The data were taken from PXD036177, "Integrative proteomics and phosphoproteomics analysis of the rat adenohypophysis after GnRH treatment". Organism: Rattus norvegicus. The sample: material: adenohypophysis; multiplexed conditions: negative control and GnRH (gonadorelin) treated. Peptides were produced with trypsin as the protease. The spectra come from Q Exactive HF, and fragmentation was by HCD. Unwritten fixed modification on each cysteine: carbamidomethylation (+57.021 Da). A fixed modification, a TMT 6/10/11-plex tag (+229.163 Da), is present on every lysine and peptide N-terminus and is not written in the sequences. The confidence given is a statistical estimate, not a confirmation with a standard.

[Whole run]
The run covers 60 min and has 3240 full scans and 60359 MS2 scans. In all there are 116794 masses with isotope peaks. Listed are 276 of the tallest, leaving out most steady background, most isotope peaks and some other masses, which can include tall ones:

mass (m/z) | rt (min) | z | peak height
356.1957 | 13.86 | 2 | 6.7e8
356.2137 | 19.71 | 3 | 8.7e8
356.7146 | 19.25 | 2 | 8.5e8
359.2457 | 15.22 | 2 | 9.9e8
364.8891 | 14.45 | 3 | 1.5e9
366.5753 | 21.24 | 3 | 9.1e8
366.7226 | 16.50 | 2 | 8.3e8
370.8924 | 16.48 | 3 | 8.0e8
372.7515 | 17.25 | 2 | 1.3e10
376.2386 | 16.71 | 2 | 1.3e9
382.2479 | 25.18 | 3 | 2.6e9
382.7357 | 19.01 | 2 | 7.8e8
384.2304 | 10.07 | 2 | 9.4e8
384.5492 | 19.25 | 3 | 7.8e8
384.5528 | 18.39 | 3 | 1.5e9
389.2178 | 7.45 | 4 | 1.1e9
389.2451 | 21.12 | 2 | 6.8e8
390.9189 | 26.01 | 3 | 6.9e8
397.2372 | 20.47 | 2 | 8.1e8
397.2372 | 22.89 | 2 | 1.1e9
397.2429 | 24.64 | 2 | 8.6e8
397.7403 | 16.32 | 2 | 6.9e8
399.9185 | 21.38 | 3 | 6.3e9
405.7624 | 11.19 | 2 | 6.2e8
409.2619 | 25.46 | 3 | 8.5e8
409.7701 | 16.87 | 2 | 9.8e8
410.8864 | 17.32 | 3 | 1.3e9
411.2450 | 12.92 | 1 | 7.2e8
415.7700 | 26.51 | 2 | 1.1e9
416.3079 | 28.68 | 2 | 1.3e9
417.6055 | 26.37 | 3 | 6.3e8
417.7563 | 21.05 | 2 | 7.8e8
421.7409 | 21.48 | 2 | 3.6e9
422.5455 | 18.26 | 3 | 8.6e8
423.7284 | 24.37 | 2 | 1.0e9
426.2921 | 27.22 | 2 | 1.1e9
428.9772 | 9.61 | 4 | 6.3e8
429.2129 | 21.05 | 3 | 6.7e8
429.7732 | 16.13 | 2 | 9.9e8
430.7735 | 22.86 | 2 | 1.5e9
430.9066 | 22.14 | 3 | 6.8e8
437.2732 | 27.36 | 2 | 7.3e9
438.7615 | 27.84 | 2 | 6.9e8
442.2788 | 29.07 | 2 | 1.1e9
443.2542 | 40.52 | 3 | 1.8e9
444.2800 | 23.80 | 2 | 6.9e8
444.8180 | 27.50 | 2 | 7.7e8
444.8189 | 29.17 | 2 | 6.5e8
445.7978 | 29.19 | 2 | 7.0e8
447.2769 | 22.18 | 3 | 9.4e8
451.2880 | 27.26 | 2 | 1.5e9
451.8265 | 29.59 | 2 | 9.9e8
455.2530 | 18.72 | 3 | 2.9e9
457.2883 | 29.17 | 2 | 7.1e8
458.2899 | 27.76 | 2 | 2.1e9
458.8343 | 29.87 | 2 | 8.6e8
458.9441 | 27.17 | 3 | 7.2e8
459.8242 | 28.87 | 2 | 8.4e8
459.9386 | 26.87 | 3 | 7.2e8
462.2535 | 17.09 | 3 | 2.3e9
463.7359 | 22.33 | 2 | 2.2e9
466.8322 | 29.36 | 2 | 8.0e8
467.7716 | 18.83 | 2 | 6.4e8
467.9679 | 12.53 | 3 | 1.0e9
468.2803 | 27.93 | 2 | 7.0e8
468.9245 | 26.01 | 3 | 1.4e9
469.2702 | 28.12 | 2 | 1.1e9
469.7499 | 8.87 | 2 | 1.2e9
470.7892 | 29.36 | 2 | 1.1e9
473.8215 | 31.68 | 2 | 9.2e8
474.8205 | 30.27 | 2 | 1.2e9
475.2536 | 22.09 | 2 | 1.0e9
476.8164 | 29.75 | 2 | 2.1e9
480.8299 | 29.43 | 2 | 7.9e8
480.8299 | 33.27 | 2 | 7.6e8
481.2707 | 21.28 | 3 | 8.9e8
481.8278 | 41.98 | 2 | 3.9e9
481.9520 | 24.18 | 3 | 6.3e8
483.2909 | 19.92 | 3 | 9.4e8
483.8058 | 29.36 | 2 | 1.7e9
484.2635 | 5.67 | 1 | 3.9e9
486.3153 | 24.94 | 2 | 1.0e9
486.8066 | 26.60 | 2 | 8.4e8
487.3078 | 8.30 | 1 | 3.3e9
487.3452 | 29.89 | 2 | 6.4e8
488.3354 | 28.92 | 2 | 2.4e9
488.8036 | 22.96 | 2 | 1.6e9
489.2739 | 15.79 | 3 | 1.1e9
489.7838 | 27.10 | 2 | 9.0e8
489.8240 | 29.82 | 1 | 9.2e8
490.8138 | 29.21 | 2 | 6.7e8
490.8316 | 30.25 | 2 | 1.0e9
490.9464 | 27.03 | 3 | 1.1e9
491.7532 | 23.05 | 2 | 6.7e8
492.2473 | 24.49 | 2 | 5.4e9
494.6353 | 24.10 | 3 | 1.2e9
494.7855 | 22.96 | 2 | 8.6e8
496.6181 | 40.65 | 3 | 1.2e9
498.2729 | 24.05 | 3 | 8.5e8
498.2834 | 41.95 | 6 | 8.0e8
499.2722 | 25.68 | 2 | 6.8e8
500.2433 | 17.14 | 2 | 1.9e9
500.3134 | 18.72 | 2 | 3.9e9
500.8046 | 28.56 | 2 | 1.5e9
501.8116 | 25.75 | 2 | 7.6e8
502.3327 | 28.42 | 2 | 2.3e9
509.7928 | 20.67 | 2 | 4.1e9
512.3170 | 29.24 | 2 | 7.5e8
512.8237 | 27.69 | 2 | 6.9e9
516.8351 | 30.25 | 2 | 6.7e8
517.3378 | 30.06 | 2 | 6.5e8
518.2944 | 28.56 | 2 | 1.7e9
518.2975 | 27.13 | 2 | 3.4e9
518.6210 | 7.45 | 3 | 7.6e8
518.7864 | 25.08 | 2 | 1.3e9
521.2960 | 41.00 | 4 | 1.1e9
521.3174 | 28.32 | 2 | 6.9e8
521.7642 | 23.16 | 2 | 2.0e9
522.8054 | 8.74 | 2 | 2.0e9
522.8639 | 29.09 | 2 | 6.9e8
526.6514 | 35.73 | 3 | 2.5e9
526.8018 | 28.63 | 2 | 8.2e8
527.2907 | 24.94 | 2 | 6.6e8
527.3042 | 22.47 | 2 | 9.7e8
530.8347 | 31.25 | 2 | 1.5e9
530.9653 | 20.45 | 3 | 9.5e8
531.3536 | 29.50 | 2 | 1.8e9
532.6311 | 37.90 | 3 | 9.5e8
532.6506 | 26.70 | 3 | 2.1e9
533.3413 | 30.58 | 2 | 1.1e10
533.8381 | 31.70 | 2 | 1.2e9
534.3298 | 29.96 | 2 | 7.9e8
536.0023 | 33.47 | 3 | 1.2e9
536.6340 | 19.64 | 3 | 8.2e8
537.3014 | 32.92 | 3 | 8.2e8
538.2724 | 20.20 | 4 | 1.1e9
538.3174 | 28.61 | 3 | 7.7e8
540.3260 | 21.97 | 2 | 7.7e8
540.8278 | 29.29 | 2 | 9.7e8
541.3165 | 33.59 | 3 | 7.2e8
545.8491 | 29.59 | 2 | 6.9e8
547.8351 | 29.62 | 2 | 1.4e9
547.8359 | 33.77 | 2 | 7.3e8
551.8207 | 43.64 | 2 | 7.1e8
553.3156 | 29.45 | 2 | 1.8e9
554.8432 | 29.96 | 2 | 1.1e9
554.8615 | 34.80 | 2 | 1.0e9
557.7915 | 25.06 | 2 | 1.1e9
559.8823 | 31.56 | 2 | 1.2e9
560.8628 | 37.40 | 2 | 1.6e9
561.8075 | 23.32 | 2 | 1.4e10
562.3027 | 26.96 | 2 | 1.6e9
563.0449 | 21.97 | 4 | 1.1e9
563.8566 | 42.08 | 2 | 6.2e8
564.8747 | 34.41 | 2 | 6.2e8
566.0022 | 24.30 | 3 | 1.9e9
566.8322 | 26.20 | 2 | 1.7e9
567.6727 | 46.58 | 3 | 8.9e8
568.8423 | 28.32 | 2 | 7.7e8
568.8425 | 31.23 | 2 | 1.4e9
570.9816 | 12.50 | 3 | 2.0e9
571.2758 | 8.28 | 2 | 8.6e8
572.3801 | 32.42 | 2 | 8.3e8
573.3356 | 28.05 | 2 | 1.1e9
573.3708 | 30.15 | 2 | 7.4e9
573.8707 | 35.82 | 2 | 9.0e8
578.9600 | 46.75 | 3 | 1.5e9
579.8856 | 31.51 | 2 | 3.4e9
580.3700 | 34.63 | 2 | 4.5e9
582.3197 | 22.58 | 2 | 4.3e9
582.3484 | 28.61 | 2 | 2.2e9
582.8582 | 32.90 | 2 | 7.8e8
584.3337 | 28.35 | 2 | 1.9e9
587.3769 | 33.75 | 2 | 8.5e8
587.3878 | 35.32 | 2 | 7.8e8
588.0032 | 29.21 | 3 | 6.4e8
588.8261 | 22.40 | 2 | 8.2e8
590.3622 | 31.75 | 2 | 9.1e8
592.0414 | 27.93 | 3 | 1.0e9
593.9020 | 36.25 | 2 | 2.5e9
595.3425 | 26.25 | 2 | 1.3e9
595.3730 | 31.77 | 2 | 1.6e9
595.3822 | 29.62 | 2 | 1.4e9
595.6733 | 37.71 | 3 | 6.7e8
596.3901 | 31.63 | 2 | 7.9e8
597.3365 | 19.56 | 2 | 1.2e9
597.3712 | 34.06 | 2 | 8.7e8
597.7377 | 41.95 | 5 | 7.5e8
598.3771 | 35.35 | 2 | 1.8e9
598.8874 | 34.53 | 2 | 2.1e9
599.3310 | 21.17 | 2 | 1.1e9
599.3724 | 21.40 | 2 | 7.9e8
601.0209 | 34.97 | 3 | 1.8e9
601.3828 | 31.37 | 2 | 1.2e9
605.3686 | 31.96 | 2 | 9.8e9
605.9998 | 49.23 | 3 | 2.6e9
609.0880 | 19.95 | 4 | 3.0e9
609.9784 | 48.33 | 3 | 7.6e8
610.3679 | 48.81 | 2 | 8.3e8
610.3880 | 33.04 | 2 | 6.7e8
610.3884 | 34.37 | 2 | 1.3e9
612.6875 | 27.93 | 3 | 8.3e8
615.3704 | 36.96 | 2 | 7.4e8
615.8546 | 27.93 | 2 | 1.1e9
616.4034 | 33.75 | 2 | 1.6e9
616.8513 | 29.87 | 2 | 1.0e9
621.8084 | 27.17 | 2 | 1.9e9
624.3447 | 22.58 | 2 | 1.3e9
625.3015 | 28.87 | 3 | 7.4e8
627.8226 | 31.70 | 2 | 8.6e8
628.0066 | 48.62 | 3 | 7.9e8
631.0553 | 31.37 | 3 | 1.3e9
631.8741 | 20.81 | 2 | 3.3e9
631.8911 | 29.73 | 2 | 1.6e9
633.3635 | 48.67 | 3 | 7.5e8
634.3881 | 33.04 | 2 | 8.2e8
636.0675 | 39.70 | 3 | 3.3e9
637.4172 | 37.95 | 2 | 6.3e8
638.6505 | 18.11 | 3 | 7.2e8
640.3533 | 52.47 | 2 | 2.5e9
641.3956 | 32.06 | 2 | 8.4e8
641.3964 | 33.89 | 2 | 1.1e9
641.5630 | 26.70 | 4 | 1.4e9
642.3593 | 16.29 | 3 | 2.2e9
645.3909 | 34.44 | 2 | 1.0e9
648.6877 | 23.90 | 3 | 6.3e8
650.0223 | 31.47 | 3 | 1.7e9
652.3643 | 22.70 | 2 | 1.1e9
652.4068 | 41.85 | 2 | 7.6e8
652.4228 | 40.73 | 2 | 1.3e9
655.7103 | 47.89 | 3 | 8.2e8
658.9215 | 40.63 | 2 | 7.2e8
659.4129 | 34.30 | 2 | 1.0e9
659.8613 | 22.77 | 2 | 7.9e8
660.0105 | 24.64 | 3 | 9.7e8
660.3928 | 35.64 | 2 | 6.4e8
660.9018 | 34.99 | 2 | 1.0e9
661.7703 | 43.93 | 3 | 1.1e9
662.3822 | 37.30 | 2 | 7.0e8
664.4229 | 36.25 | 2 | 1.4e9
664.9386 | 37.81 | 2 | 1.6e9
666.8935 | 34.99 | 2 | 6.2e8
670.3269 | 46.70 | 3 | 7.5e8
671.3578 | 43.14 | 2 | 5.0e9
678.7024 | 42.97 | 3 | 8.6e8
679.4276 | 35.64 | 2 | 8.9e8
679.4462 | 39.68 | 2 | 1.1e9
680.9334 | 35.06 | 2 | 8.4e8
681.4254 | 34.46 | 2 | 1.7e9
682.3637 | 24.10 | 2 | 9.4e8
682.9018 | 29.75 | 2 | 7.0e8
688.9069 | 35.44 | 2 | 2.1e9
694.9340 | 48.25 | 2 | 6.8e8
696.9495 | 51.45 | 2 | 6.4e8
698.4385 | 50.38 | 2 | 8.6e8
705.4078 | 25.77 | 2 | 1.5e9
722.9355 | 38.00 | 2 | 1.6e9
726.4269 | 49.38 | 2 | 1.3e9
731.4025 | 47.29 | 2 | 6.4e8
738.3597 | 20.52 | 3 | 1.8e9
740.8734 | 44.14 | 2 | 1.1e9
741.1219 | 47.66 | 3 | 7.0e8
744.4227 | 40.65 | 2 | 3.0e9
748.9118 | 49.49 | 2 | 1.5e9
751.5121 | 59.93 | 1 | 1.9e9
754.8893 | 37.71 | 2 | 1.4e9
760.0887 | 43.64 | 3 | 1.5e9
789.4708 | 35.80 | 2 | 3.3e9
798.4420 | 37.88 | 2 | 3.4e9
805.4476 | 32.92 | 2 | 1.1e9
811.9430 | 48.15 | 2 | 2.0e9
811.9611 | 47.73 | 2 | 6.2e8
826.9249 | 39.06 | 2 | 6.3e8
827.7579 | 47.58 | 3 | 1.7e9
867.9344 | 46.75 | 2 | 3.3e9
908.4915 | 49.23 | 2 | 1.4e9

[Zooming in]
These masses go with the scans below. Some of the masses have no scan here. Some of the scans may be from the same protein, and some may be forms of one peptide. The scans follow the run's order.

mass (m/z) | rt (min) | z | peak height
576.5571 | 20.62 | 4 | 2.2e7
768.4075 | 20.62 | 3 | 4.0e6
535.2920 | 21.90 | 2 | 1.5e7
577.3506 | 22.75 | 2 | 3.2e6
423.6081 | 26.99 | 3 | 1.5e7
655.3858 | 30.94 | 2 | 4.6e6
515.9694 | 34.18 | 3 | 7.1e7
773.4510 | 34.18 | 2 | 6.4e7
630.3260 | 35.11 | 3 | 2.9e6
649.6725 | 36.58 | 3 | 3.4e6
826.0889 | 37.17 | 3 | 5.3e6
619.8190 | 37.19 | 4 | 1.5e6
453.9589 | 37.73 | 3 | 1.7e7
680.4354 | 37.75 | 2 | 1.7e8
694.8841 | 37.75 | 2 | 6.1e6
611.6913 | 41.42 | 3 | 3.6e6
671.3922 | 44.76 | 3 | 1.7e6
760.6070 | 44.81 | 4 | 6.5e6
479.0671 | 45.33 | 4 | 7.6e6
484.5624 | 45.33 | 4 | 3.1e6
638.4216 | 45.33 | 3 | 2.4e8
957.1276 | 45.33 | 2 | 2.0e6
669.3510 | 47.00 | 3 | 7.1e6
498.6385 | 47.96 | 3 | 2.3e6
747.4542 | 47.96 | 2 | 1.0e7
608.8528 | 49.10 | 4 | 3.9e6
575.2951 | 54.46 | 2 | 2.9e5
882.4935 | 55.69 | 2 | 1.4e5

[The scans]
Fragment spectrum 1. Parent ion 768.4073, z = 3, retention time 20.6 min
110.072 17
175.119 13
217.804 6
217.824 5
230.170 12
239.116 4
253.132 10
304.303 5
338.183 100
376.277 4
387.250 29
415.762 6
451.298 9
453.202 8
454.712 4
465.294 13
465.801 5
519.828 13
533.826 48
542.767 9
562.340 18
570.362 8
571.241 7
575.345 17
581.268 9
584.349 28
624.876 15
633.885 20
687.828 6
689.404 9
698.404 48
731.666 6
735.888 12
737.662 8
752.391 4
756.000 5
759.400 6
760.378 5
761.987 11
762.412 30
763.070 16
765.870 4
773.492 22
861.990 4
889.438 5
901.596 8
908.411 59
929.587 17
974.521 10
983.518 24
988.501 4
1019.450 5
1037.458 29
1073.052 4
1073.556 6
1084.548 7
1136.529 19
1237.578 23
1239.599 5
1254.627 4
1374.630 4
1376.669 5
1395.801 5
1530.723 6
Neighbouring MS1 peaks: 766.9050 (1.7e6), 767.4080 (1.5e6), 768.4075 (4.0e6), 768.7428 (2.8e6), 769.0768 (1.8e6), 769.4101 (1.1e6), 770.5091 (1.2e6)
Sequence: KADGVHTVEPTEAGDYR
Conf.: almost certain, 99%
Runners-up: none close
Source protein: Transmembrane emp24 domain-containing protein 1 (Tmed1, Q5BK85)
Explained peaks:
110.072  immonium H
175.119  y1
230.170  intact tag
239.116  internal-HT
338.183  y2
387.250  b3(2+)
415.762  b4(2+)
454.712  y8(2+)
465.294  b5(2+)
533.826  b6(2+)
575.345  b7-H2O(2+)
581.268  y5
584.349  b7(2+)
624.876  b8-H2O(2+)
633.885  b8(2+)
689.404  b9-H2O(2+)
698.404  b9(2+)
762.412  parent-H2O(3+)
765.870  y14(2+)
773.492  b3
908.411  y8
929.587  b5
974.521  b15-H2O(2+)
983.518  b15(2+)
1019.450  y9-H2O
1037.458  y9
1136.529  y10
1237.578  y11
1374.630  y12
1395.801  b9
1530.723  y14

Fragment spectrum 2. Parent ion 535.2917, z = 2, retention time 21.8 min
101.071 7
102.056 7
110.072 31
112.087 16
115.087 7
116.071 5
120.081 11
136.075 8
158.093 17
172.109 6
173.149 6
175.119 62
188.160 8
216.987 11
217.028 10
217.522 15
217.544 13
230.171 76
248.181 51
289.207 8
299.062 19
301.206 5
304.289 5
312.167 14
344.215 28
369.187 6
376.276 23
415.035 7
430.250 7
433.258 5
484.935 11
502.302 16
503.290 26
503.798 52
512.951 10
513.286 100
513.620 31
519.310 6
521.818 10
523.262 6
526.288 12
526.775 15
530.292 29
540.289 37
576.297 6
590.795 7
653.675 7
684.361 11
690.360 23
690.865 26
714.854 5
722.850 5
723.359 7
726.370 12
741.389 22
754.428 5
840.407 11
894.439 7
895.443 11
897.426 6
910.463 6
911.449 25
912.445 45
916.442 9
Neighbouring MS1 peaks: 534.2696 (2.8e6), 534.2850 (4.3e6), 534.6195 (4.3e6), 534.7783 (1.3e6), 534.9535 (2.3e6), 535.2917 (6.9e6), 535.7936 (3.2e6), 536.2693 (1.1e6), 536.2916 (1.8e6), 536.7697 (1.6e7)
Sequence: NWPGGPGR
Conf.: almost certain, 98%
Runners-up: none close
Source protein: Elastin microfibril interfacer 1 (Emilin1, A0A8I6AGS7)
Explained peaks:
112.087  immonium R-NH3
158.093  y1-NH3
175.119  y1
230.171  intact tag
312.167  y3-NH3
344.215  b1
369.187  y4-NH3
502.302  a2
523.262  y6-NH3
526.288  parent-H2O(2+)
526.775  parent-NH3(2+)
530.292  b2
540.289  y6
684.361  b4
726.370  y7
741.389  b5

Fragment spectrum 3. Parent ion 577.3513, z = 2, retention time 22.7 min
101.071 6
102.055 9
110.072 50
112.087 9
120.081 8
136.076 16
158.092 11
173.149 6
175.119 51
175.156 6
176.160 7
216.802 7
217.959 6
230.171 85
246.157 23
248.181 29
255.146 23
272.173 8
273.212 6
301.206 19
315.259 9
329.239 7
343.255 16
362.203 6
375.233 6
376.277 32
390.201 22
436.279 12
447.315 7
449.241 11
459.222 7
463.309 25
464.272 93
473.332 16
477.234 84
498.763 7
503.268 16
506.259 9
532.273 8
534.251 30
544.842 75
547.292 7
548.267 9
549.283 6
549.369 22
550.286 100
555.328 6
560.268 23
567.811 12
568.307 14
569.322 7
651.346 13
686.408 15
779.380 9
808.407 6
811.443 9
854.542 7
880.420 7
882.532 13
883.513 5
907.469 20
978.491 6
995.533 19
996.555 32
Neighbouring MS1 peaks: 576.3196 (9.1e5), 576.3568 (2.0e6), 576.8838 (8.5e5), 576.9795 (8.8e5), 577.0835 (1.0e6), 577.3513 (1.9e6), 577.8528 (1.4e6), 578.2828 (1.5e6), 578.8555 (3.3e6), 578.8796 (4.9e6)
Sequence: LQTGGPVPR
Conf.: highly likely, 90%
Runners-up: none close
Source protein: MAP3K12 binding inhibitory protein 1 (Mbip, F1LRS1)
Explained peaks:
101.071  immonium Q
112.087  immonium R-NH3
158.092  y1-NH3
175.119  y1
230.171  intact tag
255.146  y2-NH3
272.173  y2
315.259  a1
343.255  b1
555.328  b3-NH3
686.408  b5
811.443  y8
882.532  b7

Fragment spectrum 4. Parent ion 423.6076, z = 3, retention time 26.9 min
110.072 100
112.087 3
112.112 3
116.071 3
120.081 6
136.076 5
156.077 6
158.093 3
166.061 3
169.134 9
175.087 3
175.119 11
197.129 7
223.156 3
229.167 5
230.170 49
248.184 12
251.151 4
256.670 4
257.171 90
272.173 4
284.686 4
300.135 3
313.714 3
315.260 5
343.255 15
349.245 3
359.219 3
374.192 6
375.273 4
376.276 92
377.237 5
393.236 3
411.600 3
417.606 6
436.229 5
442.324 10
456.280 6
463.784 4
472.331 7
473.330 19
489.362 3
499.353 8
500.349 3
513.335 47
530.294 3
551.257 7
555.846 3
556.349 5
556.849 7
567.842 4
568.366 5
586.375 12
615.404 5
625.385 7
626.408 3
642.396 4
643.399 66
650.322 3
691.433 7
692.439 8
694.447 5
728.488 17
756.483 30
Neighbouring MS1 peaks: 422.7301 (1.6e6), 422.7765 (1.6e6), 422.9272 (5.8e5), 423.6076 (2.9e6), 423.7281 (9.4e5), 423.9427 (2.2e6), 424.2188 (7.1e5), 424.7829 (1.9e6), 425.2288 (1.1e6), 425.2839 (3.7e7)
Sequence: LVGSGLHK
Conf.: almost certain, 99%
Runners-up: none close
Source protein: Elastin microfibril interfacer 1 (Emilin1, A0A8I6AGS7)
Explained peaks:
110.072  immonium H
223.156  internal-LH-CO
230.170  intact tag
251.151  internal-LH
257.171  y2(2+)
313.714  y3(2+)
315.260  a1
343.255  b1
376.276  y1
417.606  parent-H2O(3+)
442.324  b2
463.784  y7(2+)
513.335  y2
568.366  b4-H2O
586.375  b4
615.404  a5
625.385  b5-H2O
643.399  b5
728.488  a6
756.483  b6

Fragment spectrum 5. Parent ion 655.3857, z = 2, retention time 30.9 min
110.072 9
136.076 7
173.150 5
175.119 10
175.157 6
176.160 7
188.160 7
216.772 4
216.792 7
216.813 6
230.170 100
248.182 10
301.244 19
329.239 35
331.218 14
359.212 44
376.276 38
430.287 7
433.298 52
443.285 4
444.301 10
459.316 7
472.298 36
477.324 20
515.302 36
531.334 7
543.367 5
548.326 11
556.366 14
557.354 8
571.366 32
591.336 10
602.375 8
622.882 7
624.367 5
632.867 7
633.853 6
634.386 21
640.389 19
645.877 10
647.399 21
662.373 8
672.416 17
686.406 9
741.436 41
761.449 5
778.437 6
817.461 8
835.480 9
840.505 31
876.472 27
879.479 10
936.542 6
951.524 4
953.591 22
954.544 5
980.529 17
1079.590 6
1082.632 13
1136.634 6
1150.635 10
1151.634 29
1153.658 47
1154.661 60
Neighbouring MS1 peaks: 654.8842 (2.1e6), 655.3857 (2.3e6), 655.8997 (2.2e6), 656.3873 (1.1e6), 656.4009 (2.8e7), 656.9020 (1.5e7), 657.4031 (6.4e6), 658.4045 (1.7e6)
Sequence: VTTMVDGK at M+1
Conf.: almost certain, 99%
Runners-up: none close
Source protein: E3 ubiquitin-protein ligase TRIM56 (Trim56, A6J044)
Explained peaks:
230.170  intact tag
301.244  a1
329.239  b1
376.276  y1
430.287  b2
433.298  y2
531.334  b3
548.326  y3
645.877  parent-H2O(2+)
647.399  y4
662.373  b4
761.449  b5
778.437  y5
876.472  b6
879.479  y6
980.529  y7

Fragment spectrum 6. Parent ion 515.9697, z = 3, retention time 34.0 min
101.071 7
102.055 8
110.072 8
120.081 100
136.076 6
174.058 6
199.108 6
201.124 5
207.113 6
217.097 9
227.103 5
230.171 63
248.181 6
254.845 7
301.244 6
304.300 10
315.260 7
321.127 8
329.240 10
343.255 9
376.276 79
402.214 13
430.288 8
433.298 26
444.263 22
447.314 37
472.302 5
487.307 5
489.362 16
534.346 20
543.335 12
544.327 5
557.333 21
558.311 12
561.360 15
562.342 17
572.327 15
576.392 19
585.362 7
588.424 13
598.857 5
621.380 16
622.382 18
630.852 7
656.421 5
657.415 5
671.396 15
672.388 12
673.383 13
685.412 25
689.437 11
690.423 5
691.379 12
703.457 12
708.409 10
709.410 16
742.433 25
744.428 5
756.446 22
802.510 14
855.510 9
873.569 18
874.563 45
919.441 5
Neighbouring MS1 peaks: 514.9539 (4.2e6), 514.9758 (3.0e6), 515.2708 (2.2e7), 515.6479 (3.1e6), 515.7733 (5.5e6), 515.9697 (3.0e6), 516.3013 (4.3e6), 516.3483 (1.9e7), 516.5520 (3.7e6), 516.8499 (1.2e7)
Sequence: EVNLAVEN[+0.9840]AK
Conf.: almost certain, 98%
Runners-up: none close
Source protein: 4-trimethylaminobutyraldehyde dehydrogenase (Aldh9a1, Q9JLJ3)
Explained peaks:
102.055  immonium E
230.171  intact tag
376.276  y1
430.288  a2
447.314  y2
544.327  a3
562.342  y3
572.327  b3
657.415  a4
673.383  y4-H2O
685.412  b4
691.379  y4
756.446  b5
855.510  b6

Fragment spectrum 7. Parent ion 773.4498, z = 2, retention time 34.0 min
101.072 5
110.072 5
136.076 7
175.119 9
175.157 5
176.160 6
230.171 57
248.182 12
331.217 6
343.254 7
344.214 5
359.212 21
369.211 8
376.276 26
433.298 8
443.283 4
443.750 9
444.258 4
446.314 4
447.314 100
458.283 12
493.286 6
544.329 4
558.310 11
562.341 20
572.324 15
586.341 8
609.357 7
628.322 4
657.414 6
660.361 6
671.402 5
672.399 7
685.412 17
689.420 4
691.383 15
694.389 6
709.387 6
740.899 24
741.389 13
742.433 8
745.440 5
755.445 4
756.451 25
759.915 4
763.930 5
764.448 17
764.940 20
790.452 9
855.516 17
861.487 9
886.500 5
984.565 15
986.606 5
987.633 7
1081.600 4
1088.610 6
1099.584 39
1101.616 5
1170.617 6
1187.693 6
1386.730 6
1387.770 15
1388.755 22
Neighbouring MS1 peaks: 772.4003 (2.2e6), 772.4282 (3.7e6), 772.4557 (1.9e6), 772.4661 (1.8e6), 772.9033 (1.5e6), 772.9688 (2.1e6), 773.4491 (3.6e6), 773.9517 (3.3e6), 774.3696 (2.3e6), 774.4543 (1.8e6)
The same neutral mass as scan 6, in a different charge state and at about the same time. The peaks in common include scan 6's b3, b4, b5, b6, y1, y2, y3 and y4.
Sequence: EVNLAVEN[+0.9840]AK
Conf.: almost certain, 99%
Runners-up: none close
Source protein: 4-trimethylaminobutyraldehyde dehydrogenase (Aldh9a1, Q9JLJ3)
Explained peaks:
230.171  intact tag
331.217  a1
359.212  b1
376.276  y1
447.314  y2
458.283  b2
544.329  a3
562.341  y3
572.324  b3
657.414  a4
685.412  b4
691.383  y4
756.451  b5
764.448  parent-H2O(2+)
764.940  parent-NH3(2+)
790.452  y5
855.516  b6
861.487  y6
984.565  b7
1088.610  y8
1099.584  b8
1170.617  b9
1187.693  y9

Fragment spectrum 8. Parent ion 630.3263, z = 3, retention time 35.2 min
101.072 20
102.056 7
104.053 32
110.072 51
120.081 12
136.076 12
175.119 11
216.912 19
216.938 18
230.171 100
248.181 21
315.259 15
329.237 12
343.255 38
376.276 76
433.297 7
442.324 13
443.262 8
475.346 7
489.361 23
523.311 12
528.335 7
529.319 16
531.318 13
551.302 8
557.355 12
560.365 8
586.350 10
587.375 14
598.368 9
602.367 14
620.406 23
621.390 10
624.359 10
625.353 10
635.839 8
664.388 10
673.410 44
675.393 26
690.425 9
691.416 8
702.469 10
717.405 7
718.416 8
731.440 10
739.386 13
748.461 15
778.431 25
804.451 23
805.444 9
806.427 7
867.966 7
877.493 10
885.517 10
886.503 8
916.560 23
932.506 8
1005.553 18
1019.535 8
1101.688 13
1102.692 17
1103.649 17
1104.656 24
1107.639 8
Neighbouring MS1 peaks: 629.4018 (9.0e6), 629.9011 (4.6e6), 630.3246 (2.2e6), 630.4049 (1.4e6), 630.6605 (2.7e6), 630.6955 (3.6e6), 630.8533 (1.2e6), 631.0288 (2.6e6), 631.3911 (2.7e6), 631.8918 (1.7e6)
Sequence: VISSGMQSMDTM[+15.9949]K
Conf.: almost certain, 99%
Runners-up: none close
Source protein: N-acetylneuraminate-9-phosphate synthase (Nans, A0A8I6GKW3)
Explained peaks:
101.072  immonium Q
104.053  immonium M
230.171  intact tag
329.237  b1
376.276  y1
442.324  b2
523.311  y2
560.365  y3-CH4SO
624.359  y3
673.410  b5
739.386  y4
804.451  b6
806.427  y5-CH4SO
932.506  b7
1019.535  b8

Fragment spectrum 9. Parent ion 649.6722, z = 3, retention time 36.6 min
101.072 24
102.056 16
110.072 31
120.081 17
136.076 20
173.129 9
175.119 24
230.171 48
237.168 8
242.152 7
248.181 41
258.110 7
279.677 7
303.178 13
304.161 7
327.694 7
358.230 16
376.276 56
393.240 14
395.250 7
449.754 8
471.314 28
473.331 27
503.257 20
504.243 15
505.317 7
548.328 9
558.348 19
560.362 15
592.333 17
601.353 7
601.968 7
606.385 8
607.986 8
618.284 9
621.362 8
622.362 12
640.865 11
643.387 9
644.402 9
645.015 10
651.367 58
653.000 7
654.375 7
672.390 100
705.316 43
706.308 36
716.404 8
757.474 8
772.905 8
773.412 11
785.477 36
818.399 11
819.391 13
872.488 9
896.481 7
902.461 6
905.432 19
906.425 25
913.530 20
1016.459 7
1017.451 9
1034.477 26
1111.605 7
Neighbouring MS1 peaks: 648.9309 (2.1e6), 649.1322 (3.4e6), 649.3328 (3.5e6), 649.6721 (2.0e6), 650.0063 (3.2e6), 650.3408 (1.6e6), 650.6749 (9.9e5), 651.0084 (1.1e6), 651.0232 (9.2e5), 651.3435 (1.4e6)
Sequence: QISNLQQ[+0.9840]SISDAEQR
Conf.: more likely than not, 70%
Runners-up: QISNLQQSISDAEQ[+0.9840]R (less likely, 20%)
Source protein: Keratin, type II cytoskeletal 1 (KRT1, P04264, Homo sapiens) (or a close relative), a common contaminant
Explained peaks, assuming the first:
101.072  immonium Q
102.056  immonium E
175.119  y1
230.171  intact tag
303.178  y2
358.230  b1
471.314  b2
503.257  y4
558.348  b3
618.284  y5
654.375  b4-H2O
672.390  b4
705.316  y6
757.474  a5
785.477  b5
818.399  y7
905.432  y8
913.530  b6
1016.459  y9-H2O
1017.451  y9-NH3
1034.477  y9
1111.605  b8-H2O

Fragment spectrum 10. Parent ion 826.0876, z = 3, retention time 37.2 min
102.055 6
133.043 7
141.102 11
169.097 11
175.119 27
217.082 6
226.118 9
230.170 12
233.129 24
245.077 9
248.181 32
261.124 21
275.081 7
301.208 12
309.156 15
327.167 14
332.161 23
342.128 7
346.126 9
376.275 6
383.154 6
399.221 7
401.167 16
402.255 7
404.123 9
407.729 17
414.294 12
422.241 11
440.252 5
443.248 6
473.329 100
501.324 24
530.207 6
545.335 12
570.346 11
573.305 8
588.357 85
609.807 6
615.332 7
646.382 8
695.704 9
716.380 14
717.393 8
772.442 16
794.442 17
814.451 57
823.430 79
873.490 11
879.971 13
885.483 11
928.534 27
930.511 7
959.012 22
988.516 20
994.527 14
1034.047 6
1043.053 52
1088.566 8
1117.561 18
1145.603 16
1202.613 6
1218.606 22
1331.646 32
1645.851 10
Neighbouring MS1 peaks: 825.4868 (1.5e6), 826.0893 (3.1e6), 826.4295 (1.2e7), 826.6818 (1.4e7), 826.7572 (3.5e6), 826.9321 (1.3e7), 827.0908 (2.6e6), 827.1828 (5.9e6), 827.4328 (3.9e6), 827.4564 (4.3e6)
Sequence: EQGATVLCGGEPYAPEDPK
Conf.: almost certain, 99%
Runners-up: none close
Source protein: 4-trimethylaminobutyraldehyde dehydrogenase (Aldh9a1, Q9JLJ3)
Explained peaks:
102.055  immonium E
133.043  immonium C(cam)
230.170  intact tag
275.081  internal-CGG
332.161  internal-PYA
342.128  internal-PED
376.275  y1
399.221  y5-NH3(2+)
404.123  internal-CGGE
407.729  y5(2+)
443.248  y6(2+)
473.329  y2
570.346  y3-H2O
573.305  y8(2+)
588.357  y3
615.332  b4
716.380  b5
717.393  y4
814.451  y5
885.483  y6
928.534  b7
1088.566  b8
1202.613  b10
1331.646  b11

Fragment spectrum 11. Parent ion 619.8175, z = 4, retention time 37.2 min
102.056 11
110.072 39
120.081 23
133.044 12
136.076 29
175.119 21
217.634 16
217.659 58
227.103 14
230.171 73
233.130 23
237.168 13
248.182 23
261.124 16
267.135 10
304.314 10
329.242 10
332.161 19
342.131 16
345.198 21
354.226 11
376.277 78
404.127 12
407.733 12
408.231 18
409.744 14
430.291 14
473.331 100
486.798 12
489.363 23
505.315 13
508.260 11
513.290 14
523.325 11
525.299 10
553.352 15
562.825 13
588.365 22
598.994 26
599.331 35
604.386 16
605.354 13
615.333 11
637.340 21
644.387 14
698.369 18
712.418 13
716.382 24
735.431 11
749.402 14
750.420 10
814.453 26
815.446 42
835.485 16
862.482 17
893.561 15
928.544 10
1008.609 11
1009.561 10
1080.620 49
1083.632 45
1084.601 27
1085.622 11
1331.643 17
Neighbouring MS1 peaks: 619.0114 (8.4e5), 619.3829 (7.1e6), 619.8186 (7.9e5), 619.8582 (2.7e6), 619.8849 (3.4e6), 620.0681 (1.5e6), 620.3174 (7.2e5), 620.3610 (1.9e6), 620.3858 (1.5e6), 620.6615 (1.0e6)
The same neutral mass as scan 10, at another charge and at about the same time. The peaks in common include scan 10's b5, b7, b11, y1, y2, y3, y5 and y5(2+).
Sequence: EQGATVLCGGEPYAPEDPK
Conf.: almost certain, 99%
Runners-up: none close
Source protein: 4-trimethylaminobutyraldehyde dehydrogenase (Aldh9a1, Q9JLJ3)
Explained peaks:
102.056  immonium E
133.044  immonium C(cam)
136.076  immonium Y
230.171  intact tag
237.168  y2(2+)
332.161  internal-PYA
342.131  internal-PED
376.277  y1
404.127  internal-CGGE
407.733  y5(2+)
473.331  y2
588.365  y3
615.333  b4
698.369  b5-H2O
716.382  b5
814.453  y5
815.446  b6
928.544  b7
1331.643  b11

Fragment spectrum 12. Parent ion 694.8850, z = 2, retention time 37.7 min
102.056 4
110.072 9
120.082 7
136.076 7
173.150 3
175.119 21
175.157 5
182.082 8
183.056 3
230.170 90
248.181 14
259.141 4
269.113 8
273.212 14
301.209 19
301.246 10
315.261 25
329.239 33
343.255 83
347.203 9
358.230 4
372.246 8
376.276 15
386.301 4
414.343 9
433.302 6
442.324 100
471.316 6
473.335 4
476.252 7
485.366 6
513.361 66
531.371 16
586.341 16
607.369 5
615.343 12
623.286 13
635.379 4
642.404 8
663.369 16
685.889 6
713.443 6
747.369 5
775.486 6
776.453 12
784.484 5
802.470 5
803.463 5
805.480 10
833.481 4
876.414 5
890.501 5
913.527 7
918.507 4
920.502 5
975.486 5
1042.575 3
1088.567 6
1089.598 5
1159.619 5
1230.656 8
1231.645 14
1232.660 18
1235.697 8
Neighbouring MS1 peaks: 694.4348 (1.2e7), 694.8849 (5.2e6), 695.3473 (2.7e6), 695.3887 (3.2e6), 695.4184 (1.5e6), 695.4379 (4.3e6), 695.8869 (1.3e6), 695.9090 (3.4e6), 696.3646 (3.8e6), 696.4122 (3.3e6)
Sequence: ALVEAAEEATR
Conf.: almost certain, 99%
Runners-up: none close
Source protein: E3 ubiquitin-protein ligase TRIM56 (Trim56, A6J044)
Explained peaks:
102.056  immonium E
175.119  y1
230.170  intact tag
259.141  y2-NH3
273.212  a1
301.209  b1
347.203  y3
386.301  a2
476.252  y4
485.366  a3
513.361  b3
642.404  b4
685.889  parent-H2O(2+)
713.443  b5
747.369  y7
784.484  b6
876.414  y8
913.527  b7
975.486  y9
1042.575  b8
1088.567  y10

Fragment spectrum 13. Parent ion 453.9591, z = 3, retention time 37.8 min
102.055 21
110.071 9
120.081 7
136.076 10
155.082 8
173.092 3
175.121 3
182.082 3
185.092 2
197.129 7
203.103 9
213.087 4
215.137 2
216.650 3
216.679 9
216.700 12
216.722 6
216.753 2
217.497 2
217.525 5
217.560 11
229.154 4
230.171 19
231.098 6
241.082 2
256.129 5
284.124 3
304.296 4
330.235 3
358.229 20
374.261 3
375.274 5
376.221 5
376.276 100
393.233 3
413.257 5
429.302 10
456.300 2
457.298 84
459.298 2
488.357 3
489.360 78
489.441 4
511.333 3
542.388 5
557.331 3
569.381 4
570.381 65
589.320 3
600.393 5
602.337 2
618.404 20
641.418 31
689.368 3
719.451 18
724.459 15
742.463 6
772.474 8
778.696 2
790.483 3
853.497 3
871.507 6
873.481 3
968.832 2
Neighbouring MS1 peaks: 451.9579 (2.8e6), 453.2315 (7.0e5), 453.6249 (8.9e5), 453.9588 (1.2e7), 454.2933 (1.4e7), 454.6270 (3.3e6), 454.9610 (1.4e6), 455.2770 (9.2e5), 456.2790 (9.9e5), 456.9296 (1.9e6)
Sequence: GAVIATELK
Conf.: almost certain, 99%
Runners-up: none close
Source protein: Eukaryotic translation initiation factor 3 subunit D (Eif3d, Q6AYK8)
Explained peaks:
102.055  immonium E
155.082  internal-AT-H2O
173.092  internal-AT
203.103  internal-TE-CO
213.087  internal-TE-H2O
230.171  intact tag
231.098  internal-TE
330.235  a2
358.229  b2
376.276  y1
429.302  a3
457.298  b3
489.360  y2
542.388  a4
570.381  b4
600.393  y3-H2O
618.404  y3
641.418  b5
719.451  y4
724.459  b6-H2O
742.463  b6
772.474  y5-H2O
790.483  y5
853.497  b7-H2O
871.507  b7

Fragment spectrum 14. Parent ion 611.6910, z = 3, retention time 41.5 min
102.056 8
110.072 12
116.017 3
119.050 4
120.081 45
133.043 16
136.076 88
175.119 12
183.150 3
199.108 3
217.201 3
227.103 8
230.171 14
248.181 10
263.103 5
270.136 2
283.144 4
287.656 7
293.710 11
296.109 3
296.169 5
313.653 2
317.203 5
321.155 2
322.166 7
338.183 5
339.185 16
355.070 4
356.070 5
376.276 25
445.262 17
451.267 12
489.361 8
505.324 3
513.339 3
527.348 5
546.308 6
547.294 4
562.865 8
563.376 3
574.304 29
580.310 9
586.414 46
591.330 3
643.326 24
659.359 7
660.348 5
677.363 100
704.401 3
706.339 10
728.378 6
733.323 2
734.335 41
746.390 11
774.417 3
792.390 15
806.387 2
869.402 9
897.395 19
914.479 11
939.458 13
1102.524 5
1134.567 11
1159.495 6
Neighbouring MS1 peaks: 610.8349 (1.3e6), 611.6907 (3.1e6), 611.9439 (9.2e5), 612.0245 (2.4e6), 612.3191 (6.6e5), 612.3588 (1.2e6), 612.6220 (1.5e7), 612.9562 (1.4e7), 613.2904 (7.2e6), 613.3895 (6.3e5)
Sequence: QATESPAYGIPLK
Conf.: almost certain, 99%
Runners-up: none close
Source protein: Receptor accessory protein 3 (Reep3, A0A8I5ZZG2)
Explained peaks:
102.056  immonium E
136.076  immonium Y
230.171  intact tag
293.710  y3(2+)
376.276  y1
489.361  y2
586.414  y3
659.359  b4
728.378  b5-H2O
746.390  b5
914.479  b7
1134.567  b9
Probably mixed in: SQECYFDPELYR/3 at m/z 612.62, with y1 175.119, y2 338.183, b2 445.262, y3 451.267, b3 574.304, y4 580.310, y5 677.363, b4 734.335, y6 792.390, b5 897.395, y7 939.458, y8 1102.524, b7 1159.495

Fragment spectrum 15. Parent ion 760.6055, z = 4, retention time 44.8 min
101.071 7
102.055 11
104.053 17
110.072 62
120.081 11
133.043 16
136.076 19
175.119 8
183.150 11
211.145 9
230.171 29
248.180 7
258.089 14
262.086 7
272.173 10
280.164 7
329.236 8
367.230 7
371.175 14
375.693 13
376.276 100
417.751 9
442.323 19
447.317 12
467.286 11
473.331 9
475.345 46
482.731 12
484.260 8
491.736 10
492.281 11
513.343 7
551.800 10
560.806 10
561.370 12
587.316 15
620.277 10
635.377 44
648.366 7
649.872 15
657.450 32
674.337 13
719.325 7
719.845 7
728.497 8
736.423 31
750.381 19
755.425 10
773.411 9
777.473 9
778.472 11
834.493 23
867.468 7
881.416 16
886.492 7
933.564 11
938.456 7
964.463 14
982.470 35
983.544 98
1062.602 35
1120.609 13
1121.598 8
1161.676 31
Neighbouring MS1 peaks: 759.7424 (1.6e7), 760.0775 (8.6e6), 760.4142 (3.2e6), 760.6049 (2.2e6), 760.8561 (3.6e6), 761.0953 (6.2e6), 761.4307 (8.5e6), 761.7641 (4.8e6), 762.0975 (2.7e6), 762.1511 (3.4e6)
Sequence: HGYYMTPCILTNCTDDMTCVK at M+1
Conf.: highly likely, 90%
Runners-up: HGYYMTPCILTN[+0.9840]CTDDMTCVK (less likely, 5%)
Source protein: 4-trimethylaminobutyraldehyde dehydrogenase (Aldh9a1, Q9JLJ3)
Explained peaks, assuming the first:
104.053  immonium M
110.072  immonium H
133.043  immonium C(cam)
136.076  immonium Y
230.171  intact tag
258.089  internal-PC
262.086  internal-CT
367.230  b1
371.175  internal-PCI
375.693  b4(2+)
376.276  y1
475.345  y2
482.731  b6-H2O(2+)
484.260  internal-PCIL
491.736  b6(2+)
587.316  b3
620.277  b8(2+)
635.377  y3
736.423  y4
750.381  b4
867.468  y5
881.416  b5
964.463  b6-H2O
982.470  b6

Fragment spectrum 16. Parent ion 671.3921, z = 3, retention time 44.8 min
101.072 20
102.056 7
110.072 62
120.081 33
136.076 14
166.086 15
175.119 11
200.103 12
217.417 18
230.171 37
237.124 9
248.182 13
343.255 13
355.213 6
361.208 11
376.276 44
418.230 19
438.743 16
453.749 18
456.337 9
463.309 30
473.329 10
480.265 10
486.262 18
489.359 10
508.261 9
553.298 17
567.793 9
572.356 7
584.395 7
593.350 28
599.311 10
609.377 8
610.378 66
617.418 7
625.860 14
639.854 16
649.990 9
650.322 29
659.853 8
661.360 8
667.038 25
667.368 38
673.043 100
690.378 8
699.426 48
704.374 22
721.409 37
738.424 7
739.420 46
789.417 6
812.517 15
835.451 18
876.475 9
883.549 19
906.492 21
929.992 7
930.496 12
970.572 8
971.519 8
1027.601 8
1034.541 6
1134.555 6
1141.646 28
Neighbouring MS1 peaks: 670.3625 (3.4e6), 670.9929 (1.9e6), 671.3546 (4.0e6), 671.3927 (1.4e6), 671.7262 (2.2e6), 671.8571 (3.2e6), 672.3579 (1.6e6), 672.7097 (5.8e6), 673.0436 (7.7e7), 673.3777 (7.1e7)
Sequence: TQIHFDPEVVQIK
Conf.: almost certain, 99%
Runners-up: none close
Source protein: MAP3K12 binding inhibitory protein 1 (Mbip, F1LRS1)
Explained peaks:
101.072  immonium Q
102.056  immonium E
110.072  immonium H
120.081  immonium F
230.171  intact tag
355.213  b4(2+)
376.276  y1
486.262  b6(2+)
489.359  y2
572.356  b3
599.311  b8(2+)
617.418  y3
971.519  b6

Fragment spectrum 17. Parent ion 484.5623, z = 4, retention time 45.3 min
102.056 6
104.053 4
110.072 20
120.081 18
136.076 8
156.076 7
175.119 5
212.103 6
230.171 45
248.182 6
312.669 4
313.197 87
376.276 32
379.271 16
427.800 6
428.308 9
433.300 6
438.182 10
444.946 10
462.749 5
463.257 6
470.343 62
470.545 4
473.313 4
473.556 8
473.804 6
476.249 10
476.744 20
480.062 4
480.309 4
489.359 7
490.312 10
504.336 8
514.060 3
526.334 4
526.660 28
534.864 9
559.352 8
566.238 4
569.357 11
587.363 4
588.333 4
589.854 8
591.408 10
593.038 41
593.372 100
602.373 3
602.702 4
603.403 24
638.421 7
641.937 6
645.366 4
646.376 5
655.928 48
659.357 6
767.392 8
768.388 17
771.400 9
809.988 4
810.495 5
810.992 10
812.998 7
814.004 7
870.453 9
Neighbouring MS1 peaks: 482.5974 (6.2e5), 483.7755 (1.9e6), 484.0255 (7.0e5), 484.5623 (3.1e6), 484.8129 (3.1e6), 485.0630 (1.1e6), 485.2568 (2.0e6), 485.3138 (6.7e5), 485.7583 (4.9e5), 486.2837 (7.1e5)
Sequence: GIKPITLELGGK plus a sodium ion in place of a proton (+21.982 Da), site not determined
Conf.: about even, 40%
Runners-up: none close
Source protein: 4-trimethylaminobutyraldehyde dehydrogenase (Aldh9a1, Q9JLJ3), if the peptide is right
Explained peaks:
230.171  intact tag
376.276  y1
379.271  b3(2+)
427.800  b4(2+)
433.300  y2
480.062  parent-H2O(4+)
480.309  parent-NH3(4+)
490.312  y3
534.864  b6(2+)
589.854  y9(2+)
591.408  b7(2+)
603.403  y4

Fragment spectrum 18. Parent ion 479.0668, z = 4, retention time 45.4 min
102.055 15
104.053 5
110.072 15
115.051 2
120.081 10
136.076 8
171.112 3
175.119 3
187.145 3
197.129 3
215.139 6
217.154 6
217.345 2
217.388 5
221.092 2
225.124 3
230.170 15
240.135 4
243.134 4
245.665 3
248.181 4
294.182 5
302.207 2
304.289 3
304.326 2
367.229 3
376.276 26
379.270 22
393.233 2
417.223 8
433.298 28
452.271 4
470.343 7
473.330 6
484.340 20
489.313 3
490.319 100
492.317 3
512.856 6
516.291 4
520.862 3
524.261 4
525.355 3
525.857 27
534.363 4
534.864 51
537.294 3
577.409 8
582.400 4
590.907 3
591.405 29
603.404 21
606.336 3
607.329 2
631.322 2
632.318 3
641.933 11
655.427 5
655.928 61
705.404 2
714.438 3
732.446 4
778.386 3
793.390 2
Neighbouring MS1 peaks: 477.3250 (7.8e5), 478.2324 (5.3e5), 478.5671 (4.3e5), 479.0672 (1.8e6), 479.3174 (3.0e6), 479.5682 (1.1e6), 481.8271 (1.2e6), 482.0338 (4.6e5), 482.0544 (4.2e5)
Sequence: GIKPITLELGGK
Conf.: almost certain, 99%
Runners-up: none close
Source protein: 4-trimethylaminobutyraldehyde dehydrogenase (Aldh9a1, Q9JLJ3)
Explained peaks:
102.055  immonium E
115.051  internal-GG
171.112  internal-LG
187.145  internal-IT-CO
197.129  internal-IT-H2O
215.139  internal-IT
217.154  y2(2+)
225.124  internal-LE-H2O
230.170  intact tag
243.134  internal-LE
245.665  y3(2+)
302.207  y4(2+)
376.276  y1
379.270  b3(2+)
433.298  y2
484.340  b5(2+)
490.319  y3
525.857  b6-H2O(2+)
534.864  b6(2+)
582.400  b7-H2O(2+)
591.405  b7(2+)
603.404  y4
655.928  b8(2+)
714.438  y5-H2O
732.446  y5

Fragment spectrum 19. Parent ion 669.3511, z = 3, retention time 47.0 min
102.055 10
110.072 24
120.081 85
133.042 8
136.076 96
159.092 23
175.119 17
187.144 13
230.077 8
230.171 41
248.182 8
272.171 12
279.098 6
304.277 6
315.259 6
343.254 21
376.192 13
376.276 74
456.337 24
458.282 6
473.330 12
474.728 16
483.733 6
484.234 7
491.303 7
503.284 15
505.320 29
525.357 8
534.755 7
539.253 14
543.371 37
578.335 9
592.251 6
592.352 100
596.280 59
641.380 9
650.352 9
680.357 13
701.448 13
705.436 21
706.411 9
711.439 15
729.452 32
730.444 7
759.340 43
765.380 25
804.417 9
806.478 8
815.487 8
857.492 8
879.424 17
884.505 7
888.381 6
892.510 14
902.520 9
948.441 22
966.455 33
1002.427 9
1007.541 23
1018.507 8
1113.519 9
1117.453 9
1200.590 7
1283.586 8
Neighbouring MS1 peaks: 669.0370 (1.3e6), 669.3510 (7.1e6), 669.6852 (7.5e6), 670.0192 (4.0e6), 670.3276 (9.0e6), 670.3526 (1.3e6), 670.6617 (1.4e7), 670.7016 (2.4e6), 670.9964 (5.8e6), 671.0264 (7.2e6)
Sequence: LCFDNSFSTISEK
Conf.: almost certain, 99%
Runners-up: none close
Source protein: Transmembrane emp24 domain-containing protein 1 (Tmed1, Q5BK85)
Explained peaks:
102.055  immonium E
120.081  immonium F
133.042  immonium C(cam)
230.171  intact tag
315.259  a1
343.254  b1
376.276  y1
503.284  b2
505.320  y2
592.352  y3
650.352  b3
705.436  y4
765.380  b4
806.478  y5
879.424  b5
948.441  b6-H2O
966.455  b6
1113.519  b7
1283.586  b9-H2O
Probably mixed in: LISWYDNEYGYSNR/3 at m/z 670.33, with y1 175.119, y3 376.192, b2 456.337, b3 543.371, y5 596.280, b4 729.452, y6 759.340, y7 888.381, b5 892.510, y8 1002.427, b6 1007.541, y9 1117.453

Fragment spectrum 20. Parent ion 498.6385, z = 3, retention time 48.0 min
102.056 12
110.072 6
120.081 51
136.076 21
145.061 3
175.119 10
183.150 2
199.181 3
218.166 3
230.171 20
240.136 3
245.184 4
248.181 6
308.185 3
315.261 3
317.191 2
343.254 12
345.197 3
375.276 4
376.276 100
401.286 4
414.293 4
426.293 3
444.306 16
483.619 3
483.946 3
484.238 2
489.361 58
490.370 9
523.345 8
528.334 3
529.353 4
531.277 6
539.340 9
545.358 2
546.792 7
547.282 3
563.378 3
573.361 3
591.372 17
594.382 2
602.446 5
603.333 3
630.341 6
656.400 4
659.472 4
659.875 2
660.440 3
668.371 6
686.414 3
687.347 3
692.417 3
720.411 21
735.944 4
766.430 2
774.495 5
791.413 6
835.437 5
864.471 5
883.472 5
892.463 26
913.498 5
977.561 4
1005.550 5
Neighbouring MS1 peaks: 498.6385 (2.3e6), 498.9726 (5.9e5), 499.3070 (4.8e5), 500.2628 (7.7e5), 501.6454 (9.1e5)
Sequence: LTFEN[+0.9840]GLLK
Conf.: almost certain, 99%
Runners-up: none close
Source protein: Cation-independent mannose-6-phosphate receptor (Igf2r, G3V824)
Explained peaks:
102.056  immonium E
120.081  immonium F
230.171  intact tag
245.184  y2(2+)
315.261  a1
343.254  b1
376.276  y1
426.293  b2-H2O
444.306  b2
489.361  y2
563.378  a3
573.361  b3-H2O
591.372  b3
602.446  y3
659.472  y4
692.417  a4
720.411  b4
774.495  y5
835.437  b5
864.471  a6
892.463  b6
1005.550  b7

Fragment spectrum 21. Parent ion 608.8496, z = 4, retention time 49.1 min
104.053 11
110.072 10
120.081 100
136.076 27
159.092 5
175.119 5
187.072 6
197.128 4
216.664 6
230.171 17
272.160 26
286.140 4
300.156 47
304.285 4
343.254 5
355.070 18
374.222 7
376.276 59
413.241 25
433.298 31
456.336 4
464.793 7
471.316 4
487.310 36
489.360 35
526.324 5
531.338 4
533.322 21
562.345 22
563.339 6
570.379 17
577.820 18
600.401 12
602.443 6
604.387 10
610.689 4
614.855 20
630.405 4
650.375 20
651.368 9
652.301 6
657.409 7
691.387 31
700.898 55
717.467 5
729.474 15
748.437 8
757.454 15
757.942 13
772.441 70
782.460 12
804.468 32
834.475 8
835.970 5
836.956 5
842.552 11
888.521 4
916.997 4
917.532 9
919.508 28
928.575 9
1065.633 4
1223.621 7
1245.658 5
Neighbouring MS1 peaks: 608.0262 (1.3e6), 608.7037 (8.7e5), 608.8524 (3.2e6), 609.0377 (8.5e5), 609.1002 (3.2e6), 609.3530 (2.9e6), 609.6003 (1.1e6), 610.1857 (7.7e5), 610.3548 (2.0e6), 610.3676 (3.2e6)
Sequence: GSLLGDFLTAYHGLEKPR
Conf.: almost certain, 99%
Runners-up: none close
Source protein: E3 ubiquitin-protein ligase TRIM56 (Trim56, A6J044)
Explained peaks:
110.072  immonium H
120.081  immonium F
136.076  immonium Y
175.119  y1
230.171  intact tag
286.140  internal-LGD
300.156  internal-GLE
374.222  b2
464.793  y6(2+)
487.310  b3
533.322  y7(2+)
614.855  y8(2+)
650.375  y9(2+)
657.409  b5
700.898  y10(2+)
748.437  y11-H2O(2+)
772.441  b6
916.997  y14(2+)
919.508  b7
928.575  y6
1065.633  y7

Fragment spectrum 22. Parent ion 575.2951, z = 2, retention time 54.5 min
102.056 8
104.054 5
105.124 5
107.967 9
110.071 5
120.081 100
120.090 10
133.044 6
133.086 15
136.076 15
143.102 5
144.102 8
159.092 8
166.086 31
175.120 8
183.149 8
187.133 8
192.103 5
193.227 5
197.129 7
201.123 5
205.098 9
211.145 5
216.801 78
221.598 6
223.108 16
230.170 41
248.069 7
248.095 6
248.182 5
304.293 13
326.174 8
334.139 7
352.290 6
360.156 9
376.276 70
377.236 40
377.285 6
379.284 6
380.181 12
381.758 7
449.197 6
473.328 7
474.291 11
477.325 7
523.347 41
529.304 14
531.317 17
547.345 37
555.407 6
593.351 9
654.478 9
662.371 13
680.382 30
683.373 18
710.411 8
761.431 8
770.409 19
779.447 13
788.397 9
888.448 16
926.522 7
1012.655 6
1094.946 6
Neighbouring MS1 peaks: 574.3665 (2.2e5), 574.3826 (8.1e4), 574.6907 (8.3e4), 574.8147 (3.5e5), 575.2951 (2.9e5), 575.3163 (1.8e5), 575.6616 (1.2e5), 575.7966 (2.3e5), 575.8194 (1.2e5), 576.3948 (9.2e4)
Sequence: unidentified

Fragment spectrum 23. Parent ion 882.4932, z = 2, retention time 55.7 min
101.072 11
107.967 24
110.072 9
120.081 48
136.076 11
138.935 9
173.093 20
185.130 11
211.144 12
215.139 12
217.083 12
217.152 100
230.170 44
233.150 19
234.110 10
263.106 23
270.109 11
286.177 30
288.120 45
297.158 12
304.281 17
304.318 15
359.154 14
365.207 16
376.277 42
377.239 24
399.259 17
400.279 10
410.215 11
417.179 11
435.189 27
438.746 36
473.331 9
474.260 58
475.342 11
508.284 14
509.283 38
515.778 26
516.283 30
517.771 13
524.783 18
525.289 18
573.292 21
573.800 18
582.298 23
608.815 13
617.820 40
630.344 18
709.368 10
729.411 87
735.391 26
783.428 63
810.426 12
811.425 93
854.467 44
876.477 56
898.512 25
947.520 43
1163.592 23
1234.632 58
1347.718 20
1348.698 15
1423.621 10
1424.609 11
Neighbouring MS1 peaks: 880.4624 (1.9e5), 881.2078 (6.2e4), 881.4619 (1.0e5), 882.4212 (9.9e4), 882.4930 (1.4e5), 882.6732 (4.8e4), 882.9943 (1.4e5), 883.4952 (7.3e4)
Sequence: TQGNVFATDAILATL
Conf.: almost certain, 99%
Runners-up: none close
Source protein: Eukaryotic translation initiation factor 3 subunit D (Eif3d, Q6AYK8)
Explained peaks:
101.072  immonium Q
120.081  immonium F
215.139  y2-H2O
230.170  intact tag
233.150  y2
270.109  internal-ATD-H2O
286.177  y3-H2O
288.120  internal-ATD
359.154  internal-ATDA
399.259  y4-H2O
435.189  internal-FATD
630.344  b4
729.411  b5
876.477  b6
947.520  b7
1163.592  b9
1234.632  b10
1347.718  b11

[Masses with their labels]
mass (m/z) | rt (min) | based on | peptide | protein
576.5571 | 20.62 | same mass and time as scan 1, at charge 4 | KADGVHTVEPTEAGDYR | Tmed1
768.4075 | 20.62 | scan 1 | KADGVHTVEPTEAGDYR | Tmed1
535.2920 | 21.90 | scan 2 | NWPGGPGR | Emilin1
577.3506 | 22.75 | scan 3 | LQTGGPVPR | Mbip
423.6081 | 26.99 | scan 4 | LVGSGLHK | Emilin1
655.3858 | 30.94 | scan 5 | VTTMVDGK at M+1 | Trim56
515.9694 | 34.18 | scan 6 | EVNLAVEN[+0.9840]AK | Aldh9a1
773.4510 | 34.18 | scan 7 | EVNLAVEN[+0.9840]AK | Aldh9a1
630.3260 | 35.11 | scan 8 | VISSGMQSMDTM[+15.9949]K | Nans
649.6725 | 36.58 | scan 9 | QISNLQQ[+0.9840]SISDAEQR (site uncertain) | KRT1 of Homo sapiens (or a close relative), a contaminant
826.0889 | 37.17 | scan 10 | EQGATVLCGGEPYAPEDPK | Aldh9a1
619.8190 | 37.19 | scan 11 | EQGATVLCGGEPYAPEDPK | Aldh9a1
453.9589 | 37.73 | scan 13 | GAVIATELK | Eif3d
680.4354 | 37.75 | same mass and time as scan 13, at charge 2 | GAVIATELK | Eif3d
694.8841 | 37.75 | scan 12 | ALVEAAEEATR | Trim56
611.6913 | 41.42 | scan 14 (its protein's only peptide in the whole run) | QATESPAYGIPLK | Reep3 (rests on one peptide)
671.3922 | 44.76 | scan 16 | TQIHFDPEVVQIK | Mbip
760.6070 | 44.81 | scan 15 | HGYYMTPCILTNCTDDMTCVK at M+1 | Aldh9a1
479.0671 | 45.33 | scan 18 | GIKPITLELGGK | Aldh9a1
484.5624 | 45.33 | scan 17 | GIKPITLELGGK with a sodium ion in place of a proton (+21.982 Da); the site is not settled (only a guess) | Aldh9a1, if the peptide is right
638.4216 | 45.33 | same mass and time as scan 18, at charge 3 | GIKPITLELGGK | Aldh9a1
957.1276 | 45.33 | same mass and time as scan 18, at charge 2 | GIKPITLELGGK | Aldh9a1
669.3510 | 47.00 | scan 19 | LCFDNSFSTISEK | Tmed1
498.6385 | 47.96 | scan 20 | LTFEN[+0.9840]GLLK | Igf2r
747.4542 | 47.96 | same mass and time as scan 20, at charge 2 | LTFEN[+0.9840]GLLK | Igf2r
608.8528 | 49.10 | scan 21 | GSLLGDFLTAYHGLEKPR | Trim56
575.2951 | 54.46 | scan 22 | unknown | -
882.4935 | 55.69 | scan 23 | TQGNVFATDAILATL | Eif3d

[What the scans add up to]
- Scans 1 and 19: 2 peptides of Transmembrane emp24 domain-containing protein 1 (Tmed1, Q5BK85). These scans cover residues 88-117 of its 227 residues.
- Scans 2 and 4: 2 peptides of Elastin microfibril interfacer 1 (Emilin1, A0A8I6AGS7). These scans cover residues 475-482 and 561-568 of its 1064 residues.
- Scans 3 and 16: 2 peptides of MAP3K12 binding inhibitory protein 1 (Mbip, F1LRS1). These scans cover residues 146-158 and 266-274 of its 349 residues.
- Scans 5, 12 and 21: 3 peptides of E3 ubiquitin-protein ligase TRIM56 (Trim56, A6J044). These scans cover residues 279-289 and 688-713 of its 734 residues.
- Scans 6, 7, 10, 11, 15 and 18: 4 peptides of 4-trimethylaminobutyraldehyde dehydrogenase (Aldh9a1, Q9JLJ3). These scans cover residues 50-59, 247-258, 348-366 and 369-389 of its 494 residues. Scan 17 may belong here too.
- Scans 13 and 23: 2 peptides of Eukaryotic translation initiation factor 3 subunit D (Eif3d, Q6AYK8). These scans cover residues 241-255 and 418-426 of its 548 residues.